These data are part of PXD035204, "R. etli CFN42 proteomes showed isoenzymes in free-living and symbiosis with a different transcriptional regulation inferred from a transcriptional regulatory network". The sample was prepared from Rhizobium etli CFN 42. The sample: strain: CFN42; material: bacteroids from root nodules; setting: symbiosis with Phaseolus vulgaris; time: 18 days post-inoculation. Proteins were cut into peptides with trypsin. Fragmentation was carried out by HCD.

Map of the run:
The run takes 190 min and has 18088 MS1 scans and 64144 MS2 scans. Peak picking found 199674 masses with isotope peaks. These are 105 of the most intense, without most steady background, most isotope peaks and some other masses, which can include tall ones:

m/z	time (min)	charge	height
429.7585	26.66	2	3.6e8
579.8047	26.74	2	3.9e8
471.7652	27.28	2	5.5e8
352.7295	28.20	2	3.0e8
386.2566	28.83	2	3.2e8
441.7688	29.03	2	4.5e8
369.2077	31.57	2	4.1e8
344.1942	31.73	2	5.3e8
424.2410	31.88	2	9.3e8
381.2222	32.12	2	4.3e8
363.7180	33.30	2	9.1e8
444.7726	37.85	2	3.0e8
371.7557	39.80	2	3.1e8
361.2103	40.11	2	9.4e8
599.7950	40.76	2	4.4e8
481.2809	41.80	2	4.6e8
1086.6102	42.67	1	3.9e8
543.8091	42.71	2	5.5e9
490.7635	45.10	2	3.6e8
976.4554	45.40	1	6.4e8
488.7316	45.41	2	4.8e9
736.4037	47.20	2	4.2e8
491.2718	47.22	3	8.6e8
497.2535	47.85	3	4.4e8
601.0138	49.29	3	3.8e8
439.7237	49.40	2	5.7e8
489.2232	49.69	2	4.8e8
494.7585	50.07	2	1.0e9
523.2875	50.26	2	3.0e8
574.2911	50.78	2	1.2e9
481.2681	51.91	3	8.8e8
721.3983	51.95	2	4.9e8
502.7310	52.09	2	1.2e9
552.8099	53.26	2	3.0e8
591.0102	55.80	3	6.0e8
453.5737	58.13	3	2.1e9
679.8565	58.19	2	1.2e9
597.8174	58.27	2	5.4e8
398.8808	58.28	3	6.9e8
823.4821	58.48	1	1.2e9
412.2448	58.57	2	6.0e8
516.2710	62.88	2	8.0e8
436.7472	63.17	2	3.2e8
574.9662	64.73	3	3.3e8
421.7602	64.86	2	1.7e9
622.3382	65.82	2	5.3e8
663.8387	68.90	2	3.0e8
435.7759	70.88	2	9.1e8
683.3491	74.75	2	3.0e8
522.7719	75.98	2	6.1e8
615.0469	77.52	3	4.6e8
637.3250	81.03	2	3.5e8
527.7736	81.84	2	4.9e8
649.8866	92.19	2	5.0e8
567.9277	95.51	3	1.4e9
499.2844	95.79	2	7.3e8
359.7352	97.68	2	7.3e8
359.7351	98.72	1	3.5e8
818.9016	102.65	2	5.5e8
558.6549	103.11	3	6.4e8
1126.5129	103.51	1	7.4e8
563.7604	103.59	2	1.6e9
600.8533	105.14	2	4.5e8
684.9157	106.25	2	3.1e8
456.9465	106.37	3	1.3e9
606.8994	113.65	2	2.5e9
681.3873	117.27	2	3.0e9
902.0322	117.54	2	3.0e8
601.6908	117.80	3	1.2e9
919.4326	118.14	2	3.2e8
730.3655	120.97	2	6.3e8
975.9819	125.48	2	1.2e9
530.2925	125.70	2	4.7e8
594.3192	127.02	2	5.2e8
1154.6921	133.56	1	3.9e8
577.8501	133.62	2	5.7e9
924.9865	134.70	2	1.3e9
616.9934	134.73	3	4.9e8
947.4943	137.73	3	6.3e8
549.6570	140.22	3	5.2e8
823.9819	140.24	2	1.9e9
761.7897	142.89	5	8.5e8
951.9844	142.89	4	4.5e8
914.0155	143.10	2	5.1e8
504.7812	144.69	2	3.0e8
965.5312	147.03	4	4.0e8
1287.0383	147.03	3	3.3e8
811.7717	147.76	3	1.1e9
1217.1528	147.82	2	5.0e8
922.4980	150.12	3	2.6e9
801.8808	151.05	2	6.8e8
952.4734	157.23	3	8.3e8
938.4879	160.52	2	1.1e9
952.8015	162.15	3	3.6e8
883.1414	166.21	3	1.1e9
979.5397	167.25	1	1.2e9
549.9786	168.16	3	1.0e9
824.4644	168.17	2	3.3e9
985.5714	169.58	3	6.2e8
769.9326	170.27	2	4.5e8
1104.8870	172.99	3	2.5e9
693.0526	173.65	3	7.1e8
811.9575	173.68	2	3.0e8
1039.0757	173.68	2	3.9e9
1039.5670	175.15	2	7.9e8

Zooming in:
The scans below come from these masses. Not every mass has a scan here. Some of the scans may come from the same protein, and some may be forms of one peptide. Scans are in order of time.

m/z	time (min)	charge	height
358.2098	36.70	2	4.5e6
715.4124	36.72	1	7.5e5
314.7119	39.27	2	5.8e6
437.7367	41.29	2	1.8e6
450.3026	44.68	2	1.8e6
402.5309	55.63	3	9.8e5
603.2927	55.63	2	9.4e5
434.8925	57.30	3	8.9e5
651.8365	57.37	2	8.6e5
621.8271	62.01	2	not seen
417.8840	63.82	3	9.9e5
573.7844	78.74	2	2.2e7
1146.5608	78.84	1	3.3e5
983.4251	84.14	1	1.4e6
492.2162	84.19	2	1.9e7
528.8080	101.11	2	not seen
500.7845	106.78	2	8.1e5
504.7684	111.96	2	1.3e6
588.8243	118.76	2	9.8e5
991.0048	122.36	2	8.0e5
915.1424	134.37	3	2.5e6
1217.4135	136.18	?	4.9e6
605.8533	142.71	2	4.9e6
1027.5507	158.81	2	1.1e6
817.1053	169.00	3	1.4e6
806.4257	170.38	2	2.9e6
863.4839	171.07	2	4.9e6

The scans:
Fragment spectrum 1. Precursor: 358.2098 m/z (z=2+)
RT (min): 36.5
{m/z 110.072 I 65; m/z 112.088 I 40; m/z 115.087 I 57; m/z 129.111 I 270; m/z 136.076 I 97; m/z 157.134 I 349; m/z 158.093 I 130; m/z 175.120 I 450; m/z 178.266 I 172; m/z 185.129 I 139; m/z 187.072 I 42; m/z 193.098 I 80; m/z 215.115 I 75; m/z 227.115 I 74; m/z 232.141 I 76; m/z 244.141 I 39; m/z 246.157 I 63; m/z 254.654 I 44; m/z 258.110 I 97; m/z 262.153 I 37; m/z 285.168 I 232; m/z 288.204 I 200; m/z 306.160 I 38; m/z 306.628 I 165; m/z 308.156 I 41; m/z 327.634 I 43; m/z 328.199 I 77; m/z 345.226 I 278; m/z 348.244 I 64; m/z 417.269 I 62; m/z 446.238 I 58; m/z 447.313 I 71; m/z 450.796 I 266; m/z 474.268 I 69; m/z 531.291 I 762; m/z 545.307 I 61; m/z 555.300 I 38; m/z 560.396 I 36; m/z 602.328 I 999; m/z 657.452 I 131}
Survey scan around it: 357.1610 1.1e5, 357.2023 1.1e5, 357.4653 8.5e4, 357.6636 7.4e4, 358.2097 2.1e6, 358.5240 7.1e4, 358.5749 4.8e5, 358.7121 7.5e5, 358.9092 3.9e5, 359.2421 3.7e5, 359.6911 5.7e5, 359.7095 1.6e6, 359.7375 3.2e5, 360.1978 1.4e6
Matched peaks:
ion	m/z
y(1)+ +R	175.12
y(2)+ +G	232.14
y(3)+ +I	345.23
y(4)+ +E	474.27
y(5)+ +G	531.29
y(6)+ +A	602.33
b(2)+ +IA	185.13
y(1)-NH3+	158.09
y(2)-NH3+	215.12
y(3)-NH3+	328.20
a(2)+	157.13
internal-GE	187.07
internal-AGE	258.11
immonium R-NH3	112.09
Plausible peptides:
* IAGEIGR	98%
Protein: Acetate kinase (ackA, Q2K4N8)

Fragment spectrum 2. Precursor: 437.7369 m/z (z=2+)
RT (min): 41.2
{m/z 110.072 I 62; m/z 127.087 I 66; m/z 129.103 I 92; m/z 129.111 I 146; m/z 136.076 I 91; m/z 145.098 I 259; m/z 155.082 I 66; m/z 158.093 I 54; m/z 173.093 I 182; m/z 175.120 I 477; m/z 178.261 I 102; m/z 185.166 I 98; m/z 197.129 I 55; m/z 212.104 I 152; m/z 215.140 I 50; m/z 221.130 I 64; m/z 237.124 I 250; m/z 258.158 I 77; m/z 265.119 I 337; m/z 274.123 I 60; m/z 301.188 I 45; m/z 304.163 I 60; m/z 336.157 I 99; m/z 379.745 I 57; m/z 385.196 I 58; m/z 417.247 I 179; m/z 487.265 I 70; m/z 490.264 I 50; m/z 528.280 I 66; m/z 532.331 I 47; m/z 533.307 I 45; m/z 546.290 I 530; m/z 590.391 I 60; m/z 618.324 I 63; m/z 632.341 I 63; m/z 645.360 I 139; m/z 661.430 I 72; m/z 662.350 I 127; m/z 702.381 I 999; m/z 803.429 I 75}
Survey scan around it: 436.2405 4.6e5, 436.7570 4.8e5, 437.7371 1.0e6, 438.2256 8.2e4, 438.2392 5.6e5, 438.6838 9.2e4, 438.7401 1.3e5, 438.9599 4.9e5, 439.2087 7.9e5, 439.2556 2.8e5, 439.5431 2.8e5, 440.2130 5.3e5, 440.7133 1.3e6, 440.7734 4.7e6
Matched peaks:
ion	m/z
y(1)+ +R	175.12
y(2)+ +E	304.16
y(3)+ +I	417.25
y(4)+ +E	546.29
y(5)+ +V	645.36
y(6)+ +G	702.38
y(7)+ +T	803.43
b(2)+ +AT	173.09
y(1)-NH3+	158.09
y(4)-H2O+	528.28
b(2)-H2O+	155.08
b(3)-H2O+	212.10
a(2)+	145.10
Plausible peptides:
* ATGVEIER	99%
Protein: Oxygen-dependent choline dehydrogenase (betA, Q2KB43)

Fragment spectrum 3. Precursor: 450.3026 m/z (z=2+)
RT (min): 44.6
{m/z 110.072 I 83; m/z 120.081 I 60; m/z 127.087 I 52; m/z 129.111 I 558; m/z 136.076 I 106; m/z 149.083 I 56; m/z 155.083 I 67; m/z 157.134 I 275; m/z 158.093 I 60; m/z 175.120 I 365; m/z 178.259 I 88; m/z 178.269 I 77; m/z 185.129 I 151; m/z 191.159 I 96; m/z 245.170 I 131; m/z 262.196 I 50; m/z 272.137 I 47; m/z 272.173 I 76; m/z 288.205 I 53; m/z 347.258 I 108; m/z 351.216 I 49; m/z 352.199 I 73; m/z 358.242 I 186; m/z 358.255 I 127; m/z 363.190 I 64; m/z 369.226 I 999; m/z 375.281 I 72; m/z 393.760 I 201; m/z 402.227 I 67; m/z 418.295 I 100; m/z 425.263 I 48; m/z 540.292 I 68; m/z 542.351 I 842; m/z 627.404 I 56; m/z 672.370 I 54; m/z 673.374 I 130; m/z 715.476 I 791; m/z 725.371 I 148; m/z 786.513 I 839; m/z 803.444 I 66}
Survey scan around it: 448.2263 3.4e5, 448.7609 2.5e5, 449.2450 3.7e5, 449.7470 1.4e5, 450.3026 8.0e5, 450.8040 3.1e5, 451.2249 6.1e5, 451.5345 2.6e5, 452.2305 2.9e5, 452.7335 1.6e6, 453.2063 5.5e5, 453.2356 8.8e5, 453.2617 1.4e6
Matched peaks: nothing assigned
Plausible peptides: no confident match

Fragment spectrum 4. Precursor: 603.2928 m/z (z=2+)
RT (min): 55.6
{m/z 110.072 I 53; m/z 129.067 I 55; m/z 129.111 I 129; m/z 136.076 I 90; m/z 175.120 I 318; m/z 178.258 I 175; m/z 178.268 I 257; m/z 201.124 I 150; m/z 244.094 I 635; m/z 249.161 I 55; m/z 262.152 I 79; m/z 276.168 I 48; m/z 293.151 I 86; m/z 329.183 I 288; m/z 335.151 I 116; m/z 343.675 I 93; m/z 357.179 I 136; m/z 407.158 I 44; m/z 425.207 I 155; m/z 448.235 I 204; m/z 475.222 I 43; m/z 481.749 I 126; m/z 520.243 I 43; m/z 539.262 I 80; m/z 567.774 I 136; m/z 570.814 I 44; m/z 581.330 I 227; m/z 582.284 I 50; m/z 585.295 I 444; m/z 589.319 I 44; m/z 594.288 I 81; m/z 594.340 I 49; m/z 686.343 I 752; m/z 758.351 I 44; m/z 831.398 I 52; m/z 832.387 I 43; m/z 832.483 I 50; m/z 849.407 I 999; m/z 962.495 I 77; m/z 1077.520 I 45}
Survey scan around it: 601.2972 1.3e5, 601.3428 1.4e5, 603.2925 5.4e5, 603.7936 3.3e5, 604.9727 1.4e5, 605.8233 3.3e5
Matched peaks:
ion	m/z
y(1)+ +R	175.12
y(2)+ +C[Carbamidomethyl]	335.15
y(3)+ +L	448.24
y(4)+ +H	585.30
y(5)+ +T	686.34
y(5)++	343.68
y(6)+ +Y	849.41
y(6)++	425.21
y(7)+ +I	962.50
y(7)++	481.75
y(8)+ +D	1077.52
y(8)++	539.26
y(9)++ +G	567.77
b(2)+ +AG	129.07
b(3)+ +D	244.09
b(4)+ +I	357.18
b(5)+ +Y	520.24
b(7)+ +TH	758.35
y(6)-H2O+	831.40
y(6)-NH3+	832.39
a(4)+	329.18
parent-H2O++	594.29
immonium H	110.07
immonium Y	136.08
Plausible peptides:
* AGDIYTHLC[Carbamidomethyl]R	99%
Protein: threonine-phosphate decarboxylase (cobC, Q2K7C7)

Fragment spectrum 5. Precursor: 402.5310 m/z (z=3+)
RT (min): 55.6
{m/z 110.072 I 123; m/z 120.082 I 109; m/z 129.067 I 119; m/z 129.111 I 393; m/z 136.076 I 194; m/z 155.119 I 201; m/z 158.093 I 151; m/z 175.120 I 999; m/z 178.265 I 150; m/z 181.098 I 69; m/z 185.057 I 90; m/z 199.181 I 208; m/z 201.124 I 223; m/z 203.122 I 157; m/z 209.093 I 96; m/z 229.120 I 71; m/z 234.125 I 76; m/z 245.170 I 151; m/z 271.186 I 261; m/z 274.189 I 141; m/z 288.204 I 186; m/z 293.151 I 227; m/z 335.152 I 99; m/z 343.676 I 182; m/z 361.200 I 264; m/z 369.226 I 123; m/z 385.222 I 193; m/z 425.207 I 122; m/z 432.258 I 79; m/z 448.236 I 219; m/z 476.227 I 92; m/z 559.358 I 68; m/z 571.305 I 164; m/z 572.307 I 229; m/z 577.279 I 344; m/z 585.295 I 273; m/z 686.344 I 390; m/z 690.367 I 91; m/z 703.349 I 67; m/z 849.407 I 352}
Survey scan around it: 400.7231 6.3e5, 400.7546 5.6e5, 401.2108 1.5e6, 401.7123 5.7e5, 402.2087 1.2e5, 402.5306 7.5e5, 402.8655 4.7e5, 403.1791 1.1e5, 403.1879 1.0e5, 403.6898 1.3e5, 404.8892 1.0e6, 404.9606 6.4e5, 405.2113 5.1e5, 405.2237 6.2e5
The same neutral mass as scan 4, at another charge and at about the same time. The peaks in common include scan 4's y(1)+, y(2)+, y(3)+, y(4)+, y(5)+, y(5)++, y(6)+ and y(6)++.
Matched peaks:
ion	m/z
y(1)+ +R	175.12
y(2)+ +C[Carbamidomethyl]	335.15
y(3)+ +L	448.24
y(4)+ +H	585.30
y(4)++	293.15
y(5)+ +T	686.34
y(5)++	343.68
y(6)+ +Y	849.41
y(6)++	425.21
b(2)+ +AG	129.07
y(1)-NH3+	158.09
internal-DI-CO	201.12
internal-DI	229.12
immonium H	110.07
immonium Y	136.08
Plausible peptides:
* AGDIYTHLC[Carbamidomethyl]R	99%
Protein: threonine-phosphate decarboxylase (cobC, Q2K7C7)

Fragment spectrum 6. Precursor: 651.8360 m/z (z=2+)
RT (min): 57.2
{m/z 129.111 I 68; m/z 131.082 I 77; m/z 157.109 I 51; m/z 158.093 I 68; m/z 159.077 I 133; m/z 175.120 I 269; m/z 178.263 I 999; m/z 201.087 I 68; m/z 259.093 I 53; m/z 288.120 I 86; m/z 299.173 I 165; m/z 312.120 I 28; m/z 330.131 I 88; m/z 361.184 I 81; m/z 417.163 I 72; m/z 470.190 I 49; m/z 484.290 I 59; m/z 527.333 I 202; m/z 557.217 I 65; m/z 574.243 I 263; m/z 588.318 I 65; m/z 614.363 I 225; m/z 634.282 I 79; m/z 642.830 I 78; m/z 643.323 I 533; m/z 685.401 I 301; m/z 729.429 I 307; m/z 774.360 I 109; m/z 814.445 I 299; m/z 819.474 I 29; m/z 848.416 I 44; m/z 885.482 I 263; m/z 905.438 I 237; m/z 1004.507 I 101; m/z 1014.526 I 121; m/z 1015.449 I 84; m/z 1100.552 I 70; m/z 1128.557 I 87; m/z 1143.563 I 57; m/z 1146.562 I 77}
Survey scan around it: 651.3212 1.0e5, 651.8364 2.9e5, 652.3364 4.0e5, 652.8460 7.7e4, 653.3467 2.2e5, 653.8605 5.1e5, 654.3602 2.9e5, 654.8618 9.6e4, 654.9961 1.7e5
Matched peaks:
ion	m/z
y(1)+ +R	175.12
y(7)+	729.43
y(11)+	1146.56
b(5)+	574.24
b(7)+ +LS	774.36
b(11)+	1128.56
y(1)-H2O+	157.11
y(1)-NH3+	158.09
b(5)-NH3+	557.22
a(11)+	1100.55
parent-H2O++	642.83
parent-NH3++	643.32
Plausible peptides:
* RGNMDLSPSGIR	90%
Protein: Methionine adenosyltransferase (metK, Q2KD94)

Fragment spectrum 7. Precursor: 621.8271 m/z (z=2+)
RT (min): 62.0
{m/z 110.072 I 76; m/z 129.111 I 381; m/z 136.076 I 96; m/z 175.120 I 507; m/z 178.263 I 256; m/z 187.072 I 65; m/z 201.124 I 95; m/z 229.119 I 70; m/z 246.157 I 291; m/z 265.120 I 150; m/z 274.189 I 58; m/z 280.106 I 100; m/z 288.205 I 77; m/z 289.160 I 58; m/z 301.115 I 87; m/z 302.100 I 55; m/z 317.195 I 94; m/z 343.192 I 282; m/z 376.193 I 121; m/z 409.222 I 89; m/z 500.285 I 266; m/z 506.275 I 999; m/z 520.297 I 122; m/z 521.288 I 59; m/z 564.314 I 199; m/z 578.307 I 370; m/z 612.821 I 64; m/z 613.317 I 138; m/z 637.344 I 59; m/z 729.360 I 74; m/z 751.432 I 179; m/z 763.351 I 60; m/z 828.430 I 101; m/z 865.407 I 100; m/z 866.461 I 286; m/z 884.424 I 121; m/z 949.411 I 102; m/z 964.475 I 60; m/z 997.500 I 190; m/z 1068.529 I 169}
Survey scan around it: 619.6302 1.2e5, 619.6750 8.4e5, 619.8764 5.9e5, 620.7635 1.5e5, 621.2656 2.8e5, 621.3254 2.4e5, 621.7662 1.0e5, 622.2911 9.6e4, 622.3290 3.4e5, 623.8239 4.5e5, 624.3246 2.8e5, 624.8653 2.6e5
Matched peaks:
ion	m/z
y(1)+ +R	175.12
y(2)+ +A	246.16
y(6)++	343.19
y(10)++	564.31
b(2)+ +DL	229.12
b(9)+	997.50
b(10)+ +A	1068.53
y(8)-NH3+	884.42
a(2)+	201.12
parent-H2O++	612.82
parent-NH3++	613.32
Plausible peptides:
* DLLTDGRPEAR	75%
Protein: Acetate kinase (ackA, Q2K4N8), if the peptide is right

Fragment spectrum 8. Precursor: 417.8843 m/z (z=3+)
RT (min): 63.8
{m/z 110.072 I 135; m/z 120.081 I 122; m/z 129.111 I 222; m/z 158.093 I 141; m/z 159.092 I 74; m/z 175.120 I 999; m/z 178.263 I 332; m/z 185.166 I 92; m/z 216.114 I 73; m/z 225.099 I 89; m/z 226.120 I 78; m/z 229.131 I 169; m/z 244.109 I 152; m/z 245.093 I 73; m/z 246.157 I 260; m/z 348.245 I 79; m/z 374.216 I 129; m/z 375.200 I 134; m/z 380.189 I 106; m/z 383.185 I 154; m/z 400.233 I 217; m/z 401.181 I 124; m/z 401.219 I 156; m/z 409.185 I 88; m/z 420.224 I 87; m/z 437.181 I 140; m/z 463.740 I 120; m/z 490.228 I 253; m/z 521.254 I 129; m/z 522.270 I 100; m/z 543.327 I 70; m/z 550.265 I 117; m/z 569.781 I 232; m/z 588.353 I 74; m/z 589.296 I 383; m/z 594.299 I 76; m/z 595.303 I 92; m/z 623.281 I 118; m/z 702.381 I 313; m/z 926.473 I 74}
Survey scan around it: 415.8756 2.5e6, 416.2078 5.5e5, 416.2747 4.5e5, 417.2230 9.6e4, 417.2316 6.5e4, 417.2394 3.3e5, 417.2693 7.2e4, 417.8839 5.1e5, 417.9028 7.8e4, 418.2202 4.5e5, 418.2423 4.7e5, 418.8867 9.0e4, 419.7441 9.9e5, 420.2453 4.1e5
Matched peaks:
ion	m/z
y(1)+ +R	175.12
y(2)+ +A	246.16
y(3)+ +E	375.20
y(4)+ +D	490.23
y(5)+ +V	589.30
y(6)+ +L	702.38
y(7)++ +H	420.22
y(8)+ +S	926.47
y(8)++	463.74
y(9)++ +D	521.25
y(10)++ +P	569.78
y(10)+++	380.19
b(5)+	550.27
y(1)-NH3+	158.09
y(2)-NH3+	229.13
a(5)+	522.27
internal-SH	225.10
internal-PDSH	437.18
immonium H	110.07
Plausible peptides:
* LPDSHLVDEAR	99%
Protein: threonine-phosphate decarboxylase (cobC, Q2K7C7)

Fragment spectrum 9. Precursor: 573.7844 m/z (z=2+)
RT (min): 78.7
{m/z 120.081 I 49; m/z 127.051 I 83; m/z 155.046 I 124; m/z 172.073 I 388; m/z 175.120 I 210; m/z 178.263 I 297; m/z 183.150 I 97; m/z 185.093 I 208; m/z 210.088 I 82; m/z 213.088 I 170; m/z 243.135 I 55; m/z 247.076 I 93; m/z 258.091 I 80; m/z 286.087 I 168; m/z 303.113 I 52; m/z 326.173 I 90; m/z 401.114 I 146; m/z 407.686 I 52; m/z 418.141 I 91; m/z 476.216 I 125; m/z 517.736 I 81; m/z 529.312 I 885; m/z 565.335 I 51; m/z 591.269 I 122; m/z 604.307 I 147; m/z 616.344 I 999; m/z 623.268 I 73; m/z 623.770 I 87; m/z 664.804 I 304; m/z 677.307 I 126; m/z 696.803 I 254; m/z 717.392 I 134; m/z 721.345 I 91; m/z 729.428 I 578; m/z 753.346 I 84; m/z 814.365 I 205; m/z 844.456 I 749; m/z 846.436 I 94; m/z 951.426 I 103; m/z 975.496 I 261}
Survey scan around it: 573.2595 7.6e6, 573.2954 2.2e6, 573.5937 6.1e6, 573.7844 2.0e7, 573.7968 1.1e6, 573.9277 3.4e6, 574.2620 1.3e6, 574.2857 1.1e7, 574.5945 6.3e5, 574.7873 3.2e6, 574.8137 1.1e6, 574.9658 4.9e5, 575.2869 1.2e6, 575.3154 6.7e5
Relative to scan 6, this peptide measures about 156.10 Da lighter. The peaks in common include that scan's y(1)+ and y(7)+. Shifted by that mass: scan 6's b(5)+ to 418.14 (b(4)+ here).
Matched peaks:
ion	m/z
y(1)+ +R	175.12
y(5)+	529.31
y(6)+ +S	616.34
y(7)+ +L	729.43
y(8)+ +D	844.46
y(9)+ +M	975.50
b(2)+ +GN	172.07
b(3)+ +M	303.11
b(4)+ +D	418.14
b(2)-NH3+	155.05
b(3)-NH3+	286.09
b(4)-NH3+	401.11
internal-SP	185.09
internal-MD	247.08
Plausible peptides:
* GNMDLSPSGIR	99%
Protein: Methionine adenosyltransferase (metK, Q2KD94)
Probably co-isolated: DPIFFM[Oxidation]HHC[Carbamidomethyl]NIDR (3+), giving b(2)+ 213.09, b(3)+ 326.17, y(5)+ 677.31, y(6)+ 814.37, y(7)+ 951.43

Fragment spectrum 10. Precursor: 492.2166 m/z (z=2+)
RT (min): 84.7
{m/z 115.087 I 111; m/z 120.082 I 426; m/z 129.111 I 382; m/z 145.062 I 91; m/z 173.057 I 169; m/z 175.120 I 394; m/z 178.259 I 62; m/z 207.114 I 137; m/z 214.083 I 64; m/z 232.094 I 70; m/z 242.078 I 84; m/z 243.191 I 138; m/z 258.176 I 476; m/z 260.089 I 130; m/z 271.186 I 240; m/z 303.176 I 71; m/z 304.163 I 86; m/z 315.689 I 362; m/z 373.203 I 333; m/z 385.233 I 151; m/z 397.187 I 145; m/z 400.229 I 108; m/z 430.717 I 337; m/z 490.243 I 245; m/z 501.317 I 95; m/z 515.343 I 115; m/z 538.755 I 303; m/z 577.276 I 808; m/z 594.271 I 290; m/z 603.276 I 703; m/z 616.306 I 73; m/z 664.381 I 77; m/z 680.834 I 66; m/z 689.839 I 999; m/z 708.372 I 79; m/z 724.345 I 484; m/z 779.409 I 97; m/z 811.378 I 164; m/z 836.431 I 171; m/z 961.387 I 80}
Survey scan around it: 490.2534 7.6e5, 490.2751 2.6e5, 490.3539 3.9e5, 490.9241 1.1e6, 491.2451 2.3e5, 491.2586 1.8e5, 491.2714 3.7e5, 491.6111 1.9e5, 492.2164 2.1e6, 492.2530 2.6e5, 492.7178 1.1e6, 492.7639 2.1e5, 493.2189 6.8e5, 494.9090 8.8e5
Matched peaks:
ion	m/z
y(1)+ +R	175.12
y(2)+ +E	304.16
y(3)+ +W	490.24
y(4)+ +S	577.28
y(5)+ +F	724.35
y(6)+ +S	811.38
b(2)+ +DG	173.06
b(3)+ +S	260.09
y(6)-H2O++	397.19
b(3)-H2O+	242.08
a(2)+	145.06
a(3)+	232.09
immonium F	120.08
Plausible peptides:
* DGSFSWER	99%
Protein: Methionine adenosyltransferase (metK, Q2KD94)

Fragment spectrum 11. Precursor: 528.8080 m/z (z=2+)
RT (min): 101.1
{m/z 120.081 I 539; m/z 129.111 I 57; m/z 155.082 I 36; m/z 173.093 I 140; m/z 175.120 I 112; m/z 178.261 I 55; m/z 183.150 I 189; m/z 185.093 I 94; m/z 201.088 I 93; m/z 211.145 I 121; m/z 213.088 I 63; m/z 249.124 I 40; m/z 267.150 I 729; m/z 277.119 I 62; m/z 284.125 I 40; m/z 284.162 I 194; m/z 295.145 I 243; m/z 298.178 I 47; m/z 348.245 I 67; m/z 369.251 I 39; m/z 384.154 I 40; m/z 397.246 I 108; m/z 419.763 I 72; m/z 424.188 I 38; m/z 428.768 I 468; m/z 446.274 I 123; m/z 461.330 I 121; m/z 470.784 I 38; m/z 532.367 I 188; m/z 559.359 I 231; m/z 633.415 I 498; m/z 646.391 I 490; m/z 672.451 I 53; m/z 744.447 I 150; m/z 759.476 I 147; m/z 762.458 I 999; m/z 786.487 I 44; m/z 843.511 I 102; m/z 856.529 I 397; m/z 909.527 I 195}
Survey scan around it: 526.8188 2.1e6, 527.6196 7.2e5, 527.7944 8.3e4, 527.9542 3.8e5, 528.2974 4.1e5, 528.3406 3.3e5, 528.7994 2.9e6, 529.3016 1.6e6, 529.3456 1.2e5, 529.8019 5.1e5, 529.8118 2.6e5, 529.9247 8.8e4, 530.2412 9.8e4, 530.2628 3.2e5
Matched peaks:
ion	m/z
y(1)+ +R	175.12
y(4)+ +GLT	446.27
y(5)+ +L	559.36
y(6)+ +S	646.39
y(7)+ +L	759.48
y(8)+ +P	856.53
y(8)++	428.77
b(2)+ +AE	201.09
y(8)-H2O++	419.76
a(2)+	173.09
internal-PLS	298.18
Plausible peptides:
* AEPLSLGLTR	99%
Protein: Acetate kinase (ackA, Q2K4N8)

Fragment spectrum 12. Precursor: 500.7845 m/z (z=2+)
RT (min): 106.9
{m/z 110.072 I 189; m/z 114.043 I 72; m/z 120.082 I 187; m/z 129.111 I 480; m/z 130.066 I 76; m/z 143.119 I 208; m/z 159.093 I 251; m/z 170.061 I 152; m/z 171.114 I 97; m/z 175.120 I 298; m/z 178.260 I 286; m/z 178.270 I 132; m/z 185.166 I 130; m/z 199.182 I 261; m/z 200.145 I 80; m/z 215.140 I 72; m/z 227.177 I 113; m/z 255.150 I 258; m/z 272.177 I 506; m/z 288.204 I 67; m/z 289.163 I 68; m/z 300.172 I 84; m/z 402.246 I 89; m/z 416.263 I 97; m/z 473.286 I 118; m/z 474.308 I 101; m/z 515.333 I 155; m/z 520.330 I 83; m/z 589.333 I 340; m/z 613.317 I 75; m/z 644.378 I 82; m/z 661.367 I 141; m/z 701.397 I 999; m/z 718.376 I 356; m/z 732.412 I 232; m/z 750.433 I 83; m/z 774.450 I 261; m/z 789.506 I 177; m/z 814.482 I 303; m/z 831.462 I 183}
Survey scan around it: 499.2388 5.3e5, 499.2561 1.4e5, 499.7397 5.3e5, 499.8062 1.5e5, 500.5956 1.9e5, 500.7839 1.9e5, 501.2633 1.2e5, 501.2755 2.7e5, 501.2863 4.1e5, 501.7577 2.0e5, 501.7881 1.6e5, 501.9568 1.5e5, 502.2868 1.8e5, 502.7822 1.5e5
Matched peaks:
ion	m/z
y(1)+ +R	175.12
y(3)+ +LQ	416.26
y(4)+ +V	515.33
y(5)+ +E	644.38
y(6)+ +G	701.40
y(7)+ +L	814.48
b(2)+ +WL	300.17
a(2)+	272.18
immonium W	159.09
Plausible peptides:
* WLGEVLQR	99%
Protein: threonine-phosphate decarboxylase (cobC, Q2K7C7)

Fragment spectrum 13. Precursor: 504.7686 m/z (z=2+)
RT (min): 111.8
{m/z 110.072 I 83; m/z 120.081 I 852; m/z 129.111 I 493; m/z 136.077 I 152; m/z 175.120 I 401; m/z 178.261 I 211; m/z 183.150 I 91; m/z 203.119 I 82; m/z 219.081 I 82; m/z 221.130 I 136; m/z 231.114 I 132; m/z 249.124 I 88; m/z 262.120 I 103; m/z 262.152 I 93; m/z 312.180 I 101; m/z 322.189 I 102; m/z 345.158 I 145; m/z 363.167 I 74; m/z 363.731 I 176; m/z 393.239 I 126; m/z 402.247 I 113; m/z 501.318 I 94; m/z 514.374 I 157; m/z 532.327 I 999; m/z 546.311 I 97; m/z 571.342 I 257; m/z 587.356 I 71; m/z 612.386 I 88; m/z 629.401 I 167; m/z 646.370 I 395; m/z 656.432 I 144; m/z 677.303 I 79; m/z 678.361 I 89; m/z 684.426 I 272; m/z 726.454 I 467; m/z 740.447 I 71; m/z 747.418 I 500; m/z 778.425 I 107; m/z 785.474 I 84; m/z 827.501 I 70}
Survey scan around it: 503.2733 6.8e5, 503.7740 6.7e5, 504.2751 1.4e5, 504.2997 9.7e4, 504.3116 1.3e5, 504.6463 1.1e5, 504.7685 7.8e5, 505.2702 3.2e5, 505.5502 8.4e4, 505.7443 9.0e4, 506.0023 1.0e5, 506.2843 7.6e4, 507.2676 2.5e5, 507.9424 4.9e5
Matched peaks:
ion	m/z
y(1)+ +R	175.12
y(2)+ +F	322.19
y(4)+ +PL	532.33
y(5)+ +N	646.37
y(6)+ +T	747.42
b(3)+ +GGF	262.12
b(4)+ +T	363.17
b(4)-H2O+	345.16
internal-FT-CO	221.13
internal-FT-H2O	231.11
internal-FT	249.12
immonium F	120.08
Plausible peptides:
* GGFTNPLFR	99%
Protein: Oxygen-dependent choline dehydrogenase (betA, Q2KB43)

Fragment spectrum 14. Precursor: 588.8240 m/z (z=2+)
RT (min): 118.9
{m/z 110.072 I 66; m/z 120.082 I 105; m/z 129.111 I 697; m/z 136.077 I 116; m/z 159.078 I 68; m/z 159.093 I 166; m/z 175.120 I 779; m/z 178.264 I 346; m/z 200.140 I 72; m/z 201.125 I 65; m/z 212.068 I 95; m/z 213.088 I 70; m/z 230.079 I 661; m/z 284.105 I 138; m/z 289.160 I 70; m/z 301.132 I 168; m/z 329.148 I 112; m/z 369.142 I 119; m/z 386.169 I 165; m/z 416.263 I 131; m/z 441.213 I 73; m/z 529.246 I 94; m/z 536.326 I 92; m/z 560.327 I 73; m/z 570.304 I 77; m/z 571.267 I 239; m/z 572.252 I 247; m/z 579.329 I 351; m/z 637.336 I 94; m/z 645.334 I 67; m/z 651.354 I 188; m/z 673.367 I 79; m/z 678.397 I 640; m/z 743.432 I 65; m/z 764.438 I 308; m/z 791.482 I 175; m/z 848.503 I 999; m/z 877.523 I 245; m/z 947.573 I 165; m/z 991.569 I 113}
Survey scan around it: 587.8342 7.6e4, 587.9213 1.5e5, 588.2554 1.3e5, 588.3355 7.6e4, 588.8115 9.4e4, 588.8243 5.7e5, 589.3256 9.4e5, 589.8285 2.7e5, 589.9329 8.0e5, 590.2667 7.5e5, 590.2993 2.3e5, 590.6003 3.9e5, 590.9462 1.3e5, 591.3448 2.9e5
Matched peaks:
ion	m/z
y(1)+ +R	175.12
y(4)+ +GLA	416.26
y(5)+ +Y	579.33
y(6)+ +V	678.40
y(7)+ +I	791.48
y(8)+ +G	848.50
y(9)+ +V	947.57
b(2)+ +DN	230.08
b(3)+ +V	329.15
b(4)+ +G	386.17
b(2)-H2O+	212.07
b(4)-NH3+	369.14
immonium Y	136.08
Plausible peptides:
* DNVGIVYGLAR	99%
Protein: Oxygen-dependent choline dehydrogenase (betA, Q2KB43)

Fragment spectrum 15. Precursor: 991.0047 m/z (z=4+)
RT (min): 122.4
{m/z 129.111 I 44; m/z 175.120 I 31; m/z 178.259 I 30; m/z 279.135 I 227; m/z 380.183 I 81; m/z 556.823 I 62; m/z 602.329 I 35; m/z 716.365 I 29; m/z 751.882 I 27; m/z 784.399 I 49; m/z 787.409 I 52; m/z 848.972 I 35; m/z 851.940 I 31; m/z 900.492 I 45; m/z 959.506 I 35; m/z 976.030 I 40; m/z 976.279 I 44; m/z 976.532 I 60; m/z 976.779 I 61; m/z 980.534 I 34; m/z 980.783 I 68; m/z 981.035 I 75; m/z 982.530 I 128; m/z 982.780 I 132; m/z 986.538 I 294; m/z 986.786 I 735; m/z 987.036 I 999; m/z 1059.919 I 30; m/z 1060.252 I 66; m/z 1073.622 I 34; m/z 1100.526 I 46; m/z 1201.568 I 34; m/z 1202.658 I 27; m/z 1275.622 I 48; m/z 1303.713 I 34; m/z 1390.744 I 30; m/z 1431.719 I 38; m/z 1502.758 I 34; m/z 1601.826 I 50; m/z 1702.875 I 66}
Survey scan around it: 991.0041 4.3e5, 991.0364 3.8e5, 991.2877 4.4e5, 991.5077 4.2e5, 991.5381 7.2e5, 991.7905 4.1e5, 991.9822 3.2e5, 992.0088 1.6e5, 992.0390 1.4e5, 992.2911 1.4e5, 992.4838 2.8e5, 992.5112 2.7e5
Matched peaks: nothing assigned
Plausible peptides: unassigned

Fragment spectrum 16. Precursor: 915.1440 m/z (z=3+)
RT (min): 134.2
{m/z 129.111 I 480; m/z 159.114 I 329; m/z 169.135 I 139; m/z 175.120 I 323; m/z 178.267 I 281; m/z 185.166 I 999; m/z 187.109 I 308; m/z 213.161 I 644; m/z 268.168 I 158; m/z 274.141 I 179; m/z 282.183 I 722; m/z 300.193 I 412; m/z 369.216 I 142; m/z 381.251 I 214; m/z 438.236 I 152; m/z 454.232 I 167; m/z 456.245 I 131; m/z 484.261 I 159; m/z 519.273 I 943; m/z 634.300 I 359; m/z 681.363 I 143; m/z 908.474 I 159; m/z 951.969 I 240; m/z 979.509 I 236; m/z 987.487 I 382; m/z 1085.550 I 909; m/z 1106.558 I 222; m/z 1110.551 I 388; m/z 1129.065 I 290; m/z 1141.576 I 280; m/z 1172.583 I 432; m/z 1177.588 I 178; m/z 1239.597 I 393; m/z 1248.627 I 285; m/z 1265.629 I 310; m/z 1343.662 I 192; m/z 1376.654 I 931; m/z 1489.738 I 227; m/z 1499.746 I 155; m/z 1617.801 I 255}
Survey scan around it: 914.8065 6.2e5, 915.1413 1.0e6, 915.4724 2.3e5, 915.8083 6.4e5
Matched peaks: nothing assigned
Plausible peptides: none found

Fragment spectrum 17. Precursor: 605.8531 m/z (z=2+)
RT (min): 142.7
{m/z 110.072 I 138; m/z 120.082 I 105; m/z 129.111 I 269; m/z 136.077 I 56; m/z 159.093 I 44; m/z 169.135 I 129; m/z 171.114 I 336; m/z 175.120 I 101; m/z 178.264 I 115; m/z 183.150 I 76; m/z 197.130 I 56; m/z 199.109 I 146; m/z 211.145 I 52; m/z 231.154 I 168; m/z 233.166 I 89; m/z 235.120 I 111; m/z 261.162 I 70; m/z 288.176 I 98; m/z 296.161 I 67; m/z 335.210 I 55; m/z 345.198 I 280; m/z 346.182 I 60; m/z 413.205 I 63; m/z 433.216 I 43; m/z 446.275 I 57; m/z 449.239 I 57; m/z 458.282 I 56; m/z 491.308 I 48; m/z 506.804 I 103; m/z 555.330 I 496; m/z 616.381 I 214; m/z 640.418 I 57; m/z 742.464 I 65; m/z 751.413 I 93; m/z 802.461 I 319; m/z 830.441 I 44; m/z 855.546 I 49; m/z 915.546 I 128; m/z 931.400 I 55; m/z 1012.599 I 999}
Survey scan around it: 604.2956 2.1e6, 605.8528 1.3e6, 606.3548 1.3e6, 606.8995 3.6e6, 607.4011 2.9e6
Matched peaks:
ion	m/z
y(1)+ +R	175.12
y(4)+ +GLT	446.28
y(6)+ +GI	616.38
y(7)+ +W	802.46
y(8)+ +L	915.55
y(9)+ +P	1012.60
y(9)++	506.80
y(10)++ +P	555.33
b(2)+ +TP	199.11
b(3)+ +P	296.16
a(2)+	171.11
internal-PL-CO	183.15
internal-PL	211.15
immonium W	159.09
Plausible peptides:
* TPPLWGIGLTR	99%
Protein: Hypothetical conserved protein (RHE_CH00303, Q2KDG1)

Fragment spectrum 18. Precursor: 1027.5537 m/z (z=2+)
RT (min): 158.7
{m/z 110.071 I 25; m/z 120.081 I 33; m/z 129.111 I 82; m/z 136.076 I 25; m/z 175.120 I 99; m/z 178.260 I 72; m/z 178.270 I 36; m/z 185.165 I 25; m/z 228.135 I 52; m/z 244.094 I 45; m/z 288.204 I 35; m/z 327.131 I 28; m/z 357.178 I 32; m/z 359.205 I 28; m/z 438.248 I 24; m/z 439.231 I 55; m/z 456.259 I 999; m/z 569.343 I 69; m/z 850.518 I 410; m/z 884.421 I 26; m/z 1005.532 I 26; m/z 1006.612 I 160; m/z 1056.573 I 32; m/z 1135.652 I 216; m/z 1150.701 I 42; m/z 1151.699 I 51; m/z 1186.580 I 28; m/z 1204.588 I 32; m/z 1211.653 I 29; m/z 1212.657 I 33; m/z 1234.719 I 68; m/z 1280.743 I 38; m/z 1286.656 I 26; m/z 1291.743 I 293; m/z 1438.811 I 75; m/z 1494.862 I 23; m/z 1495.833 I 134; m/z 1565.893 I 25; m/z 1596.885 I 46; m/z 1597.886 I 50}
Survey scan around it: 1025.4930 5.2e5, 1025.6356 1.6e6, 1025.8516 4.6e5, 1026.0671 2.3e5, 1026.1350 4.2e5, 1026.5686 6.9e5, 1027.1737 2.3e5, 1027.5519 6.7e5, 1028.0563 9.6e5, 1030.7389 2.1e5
Matched peaks:
ion	m/z
y(1)+ +R	175.12
y(3)+ +PS	359.21
y(4)+ +P	456.26
y(5)+ +I	569.34
y(8)+ +PAL	850.52
y(10)+ +GV	1006.61
y(11)+ +E	1135.65
y(12)+ +V	1234.72
y(13)+ +G	1291.74
y(14)+ +F	1438.81
y(15)+ +G	1495.83
y(16)+ +T	1596.89
b(2)+ +LN	228.14
b(3)+ +E	357.18
b(12)+	1204.59
y(4)-H2O+	438.25
y(4)-NH3+	439.23
b(12)-H2O+	1186.58
internal-NE	244.09
immonium F	120.08
y(16)+ isotope	1597.89
Plausible peptides:
* LNETTGFGVEGVPALIPPSR	99%
Protein: Phenylalanine-4-hydroxylase (phhA, Q2K9E9)

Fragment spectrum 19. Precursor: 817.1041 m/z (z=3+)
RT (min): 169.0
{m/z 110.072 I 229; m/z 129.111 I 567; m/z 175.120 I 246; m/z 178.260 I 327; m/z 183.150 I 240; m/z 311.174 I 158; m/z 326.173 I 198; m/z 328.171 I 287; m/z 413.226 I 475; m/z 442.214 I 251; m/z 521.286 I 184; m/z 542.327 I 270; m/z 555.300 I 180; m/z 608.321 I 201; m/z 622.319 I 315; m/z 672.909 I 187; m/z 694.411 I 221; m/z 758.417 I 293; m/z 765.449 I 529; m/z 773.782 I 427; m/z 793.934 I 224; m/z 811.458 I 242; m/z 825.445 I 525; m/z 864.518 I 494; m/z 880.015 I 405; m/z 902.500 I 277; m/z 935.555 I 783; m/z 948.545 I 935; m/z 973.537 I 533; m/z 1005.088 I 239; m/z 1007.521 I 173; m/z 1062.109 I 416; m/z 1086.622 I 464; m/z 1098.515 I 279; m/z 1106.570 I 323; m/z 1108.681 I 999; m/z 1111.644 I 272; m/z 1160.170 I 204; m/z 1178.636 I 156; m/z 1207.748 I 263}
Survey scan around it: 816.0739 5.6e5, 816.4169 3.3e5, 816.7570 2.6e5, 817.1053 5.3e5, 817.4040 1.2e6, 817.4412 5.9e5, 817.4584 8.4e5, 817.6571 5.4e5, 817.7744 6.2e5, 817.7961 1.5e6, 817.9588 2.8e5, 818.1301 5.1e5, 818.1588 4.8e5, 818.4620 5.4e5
Matched peaks:
ion	m/z
y(1)+ +R	175.12
y(8)+	902.50
y(9)+ +A	973.54
y(10)+ +I	1086.62
b(10)+	1007.52
immonium H	110.07
Plausible peptides:
* IAAHVVATDEEQVIADEALSVLR	60%
Protein: Acetate kinase (ackA, Q2K4N8), if the peptide is right

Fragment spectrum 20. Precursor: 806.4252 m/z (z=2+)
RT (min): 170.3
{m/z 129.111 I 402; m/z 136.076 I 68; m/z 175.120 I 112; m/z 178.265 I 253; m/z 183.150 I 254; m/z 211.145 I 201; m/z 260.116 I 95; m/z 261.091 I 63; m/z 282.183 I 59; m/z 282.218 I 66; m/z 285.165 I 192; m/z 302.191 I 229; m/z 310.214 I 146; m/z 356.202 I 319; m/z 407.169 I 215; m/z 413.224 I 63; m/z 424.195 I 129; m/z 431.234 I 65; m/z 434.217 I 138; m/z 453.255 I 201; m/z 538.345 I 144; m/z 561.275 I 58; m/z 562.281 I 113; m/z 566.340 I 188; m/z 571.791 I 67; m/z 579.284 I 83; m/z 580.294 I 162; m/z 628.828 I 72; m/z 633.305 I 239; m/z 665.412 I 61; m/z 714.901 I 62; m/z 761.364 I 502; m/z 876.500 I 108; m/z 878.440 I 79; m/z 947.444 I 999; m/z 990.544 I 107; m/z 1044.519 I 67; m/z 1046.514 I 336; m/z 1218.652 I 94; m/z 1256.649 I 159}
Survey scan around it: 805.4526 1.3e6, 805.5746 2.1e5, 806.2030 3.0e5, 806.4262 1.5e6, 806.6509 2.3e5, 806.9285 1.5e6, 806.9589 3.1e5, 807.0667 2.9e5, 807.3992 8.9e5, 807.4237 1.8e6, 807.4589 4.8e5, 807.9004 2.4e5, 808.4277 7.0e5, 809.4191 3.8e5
Matched peaks: nothing assigned
Plausible peptides: unknown

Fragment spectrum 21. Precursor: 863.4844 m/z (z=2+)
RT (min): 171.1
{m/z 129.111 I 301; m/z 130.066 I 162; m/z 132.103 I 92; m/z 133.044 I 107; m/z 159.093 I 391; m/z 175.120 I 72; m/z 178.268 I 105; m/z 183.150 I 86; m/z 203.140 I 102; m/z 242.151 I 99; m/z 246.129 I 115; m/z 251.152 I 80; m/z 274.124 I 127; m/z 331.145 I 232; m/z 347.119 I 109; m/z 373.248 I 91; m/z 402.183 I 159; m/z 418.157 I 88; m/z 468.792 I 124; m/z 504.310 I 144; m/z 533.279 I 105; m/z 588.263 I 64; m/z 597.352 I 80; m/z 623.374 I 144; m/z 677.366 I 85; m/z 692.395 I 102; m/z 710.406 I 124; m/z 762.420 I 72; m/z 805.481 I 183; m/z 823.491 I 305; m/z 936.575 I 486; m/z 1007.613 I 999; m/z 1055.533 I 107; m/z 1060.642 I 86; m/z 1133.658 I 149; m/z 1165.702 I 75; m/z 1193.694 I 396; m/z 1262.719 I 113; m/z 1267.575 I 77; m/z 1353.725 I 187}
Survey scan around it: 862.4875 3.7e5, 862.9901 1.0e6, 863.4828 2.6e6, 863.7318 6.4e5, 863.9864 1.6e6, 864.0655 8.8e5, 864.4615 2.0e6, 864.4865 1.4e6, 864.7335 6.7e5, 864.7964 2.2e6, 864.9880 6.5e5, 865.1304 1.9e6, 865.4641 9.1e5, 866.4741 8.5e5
Matched peaks: nothing assigned
Plausible peptides: no confident match

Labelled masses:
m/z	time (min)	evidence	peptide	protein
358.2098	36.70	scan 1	IAGEIGR	ackA
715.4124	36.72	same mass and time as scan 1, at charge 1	IAGEIGR	ackA
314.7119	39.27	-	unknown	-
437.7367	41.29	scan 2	ATGVEIER	betA
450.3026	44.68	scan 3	unknown	-
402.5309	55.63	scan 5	AGDIYTHLC[Carbamidomethyl]R	cobC
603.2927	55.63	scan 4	AGDIYTHLC[Carbamidomethyl]R	cobC
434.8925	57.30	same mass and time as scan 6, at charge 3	RGNMDLSPSGIR	metK
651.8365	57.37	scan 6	RGNMDLSPSGIR	metK
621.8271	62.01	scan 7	DLLTDGRPEAR (uncertain)	ackA, if the peptide is right
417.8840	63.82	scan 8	LPDSHLVDEAR	cobC
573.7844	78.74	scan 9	GNMDLSPSGIR	metK
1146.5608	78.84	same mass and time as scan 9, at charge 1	GNMDLSPSGIR	metK
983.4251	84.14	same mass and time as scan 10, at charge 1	DGSFSWER	metK
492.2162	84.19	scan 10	DGSFSWER	metK
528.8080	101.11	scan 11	AEPLSLGLTR	ackA
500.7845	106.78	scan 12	WLGEVLQR	cobC
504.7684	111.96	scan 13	GGFTNPLFR	betA
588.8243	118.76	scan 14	DNVGIVYGLAR	betA
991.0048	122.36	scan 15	unknown	-
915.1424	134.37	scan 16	unknown	-
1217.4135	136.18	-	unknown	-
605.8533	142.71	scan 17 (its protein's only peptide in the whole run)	TPPLWGIGLTR	Hypothetical conserved protein (Q2KDG1) (rests on one peptide)
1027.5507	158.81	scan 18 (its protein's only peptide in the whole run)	LNETTGFGVEGVPALIPPSR	phhA (rests on one peptide)
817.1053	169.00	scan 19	IAAHVVATDEEQVIADEALSVLR (uncertain)	ackA, if the peptide is right
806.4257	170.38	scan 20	unknown	-
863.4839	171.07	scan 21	unknown	-

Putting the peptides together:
- Scans 1 and 11: 2 peptides of Acetate kinase (ackA, Q2K4N8). These scans cover residues 41-50 and 304-310 of its 392 residues. Scans 7 and 19 may belong here too.
- Scans 2, 13 and 14: 3 peptides of Oxygen-dependent choline dehydrogenase (betA, Q2KB43). These scans cover residues 147-155, 207-217 and 226-233 of its 549 residues.
- Scans 4, 5, 8 and 12: 3 peptides of threonine-phosphate decarboxylase (cobC, Q2K7C7). These scans cover residues 50-60, 288-297 and 325-332 of its 335 residues.
- Scans 6, 9 and 10: 3 peptides of Methionine adenosyltransferase (metK, Q2KD94). These scans cover residues 356-367 and 393-400 of its 417 residues.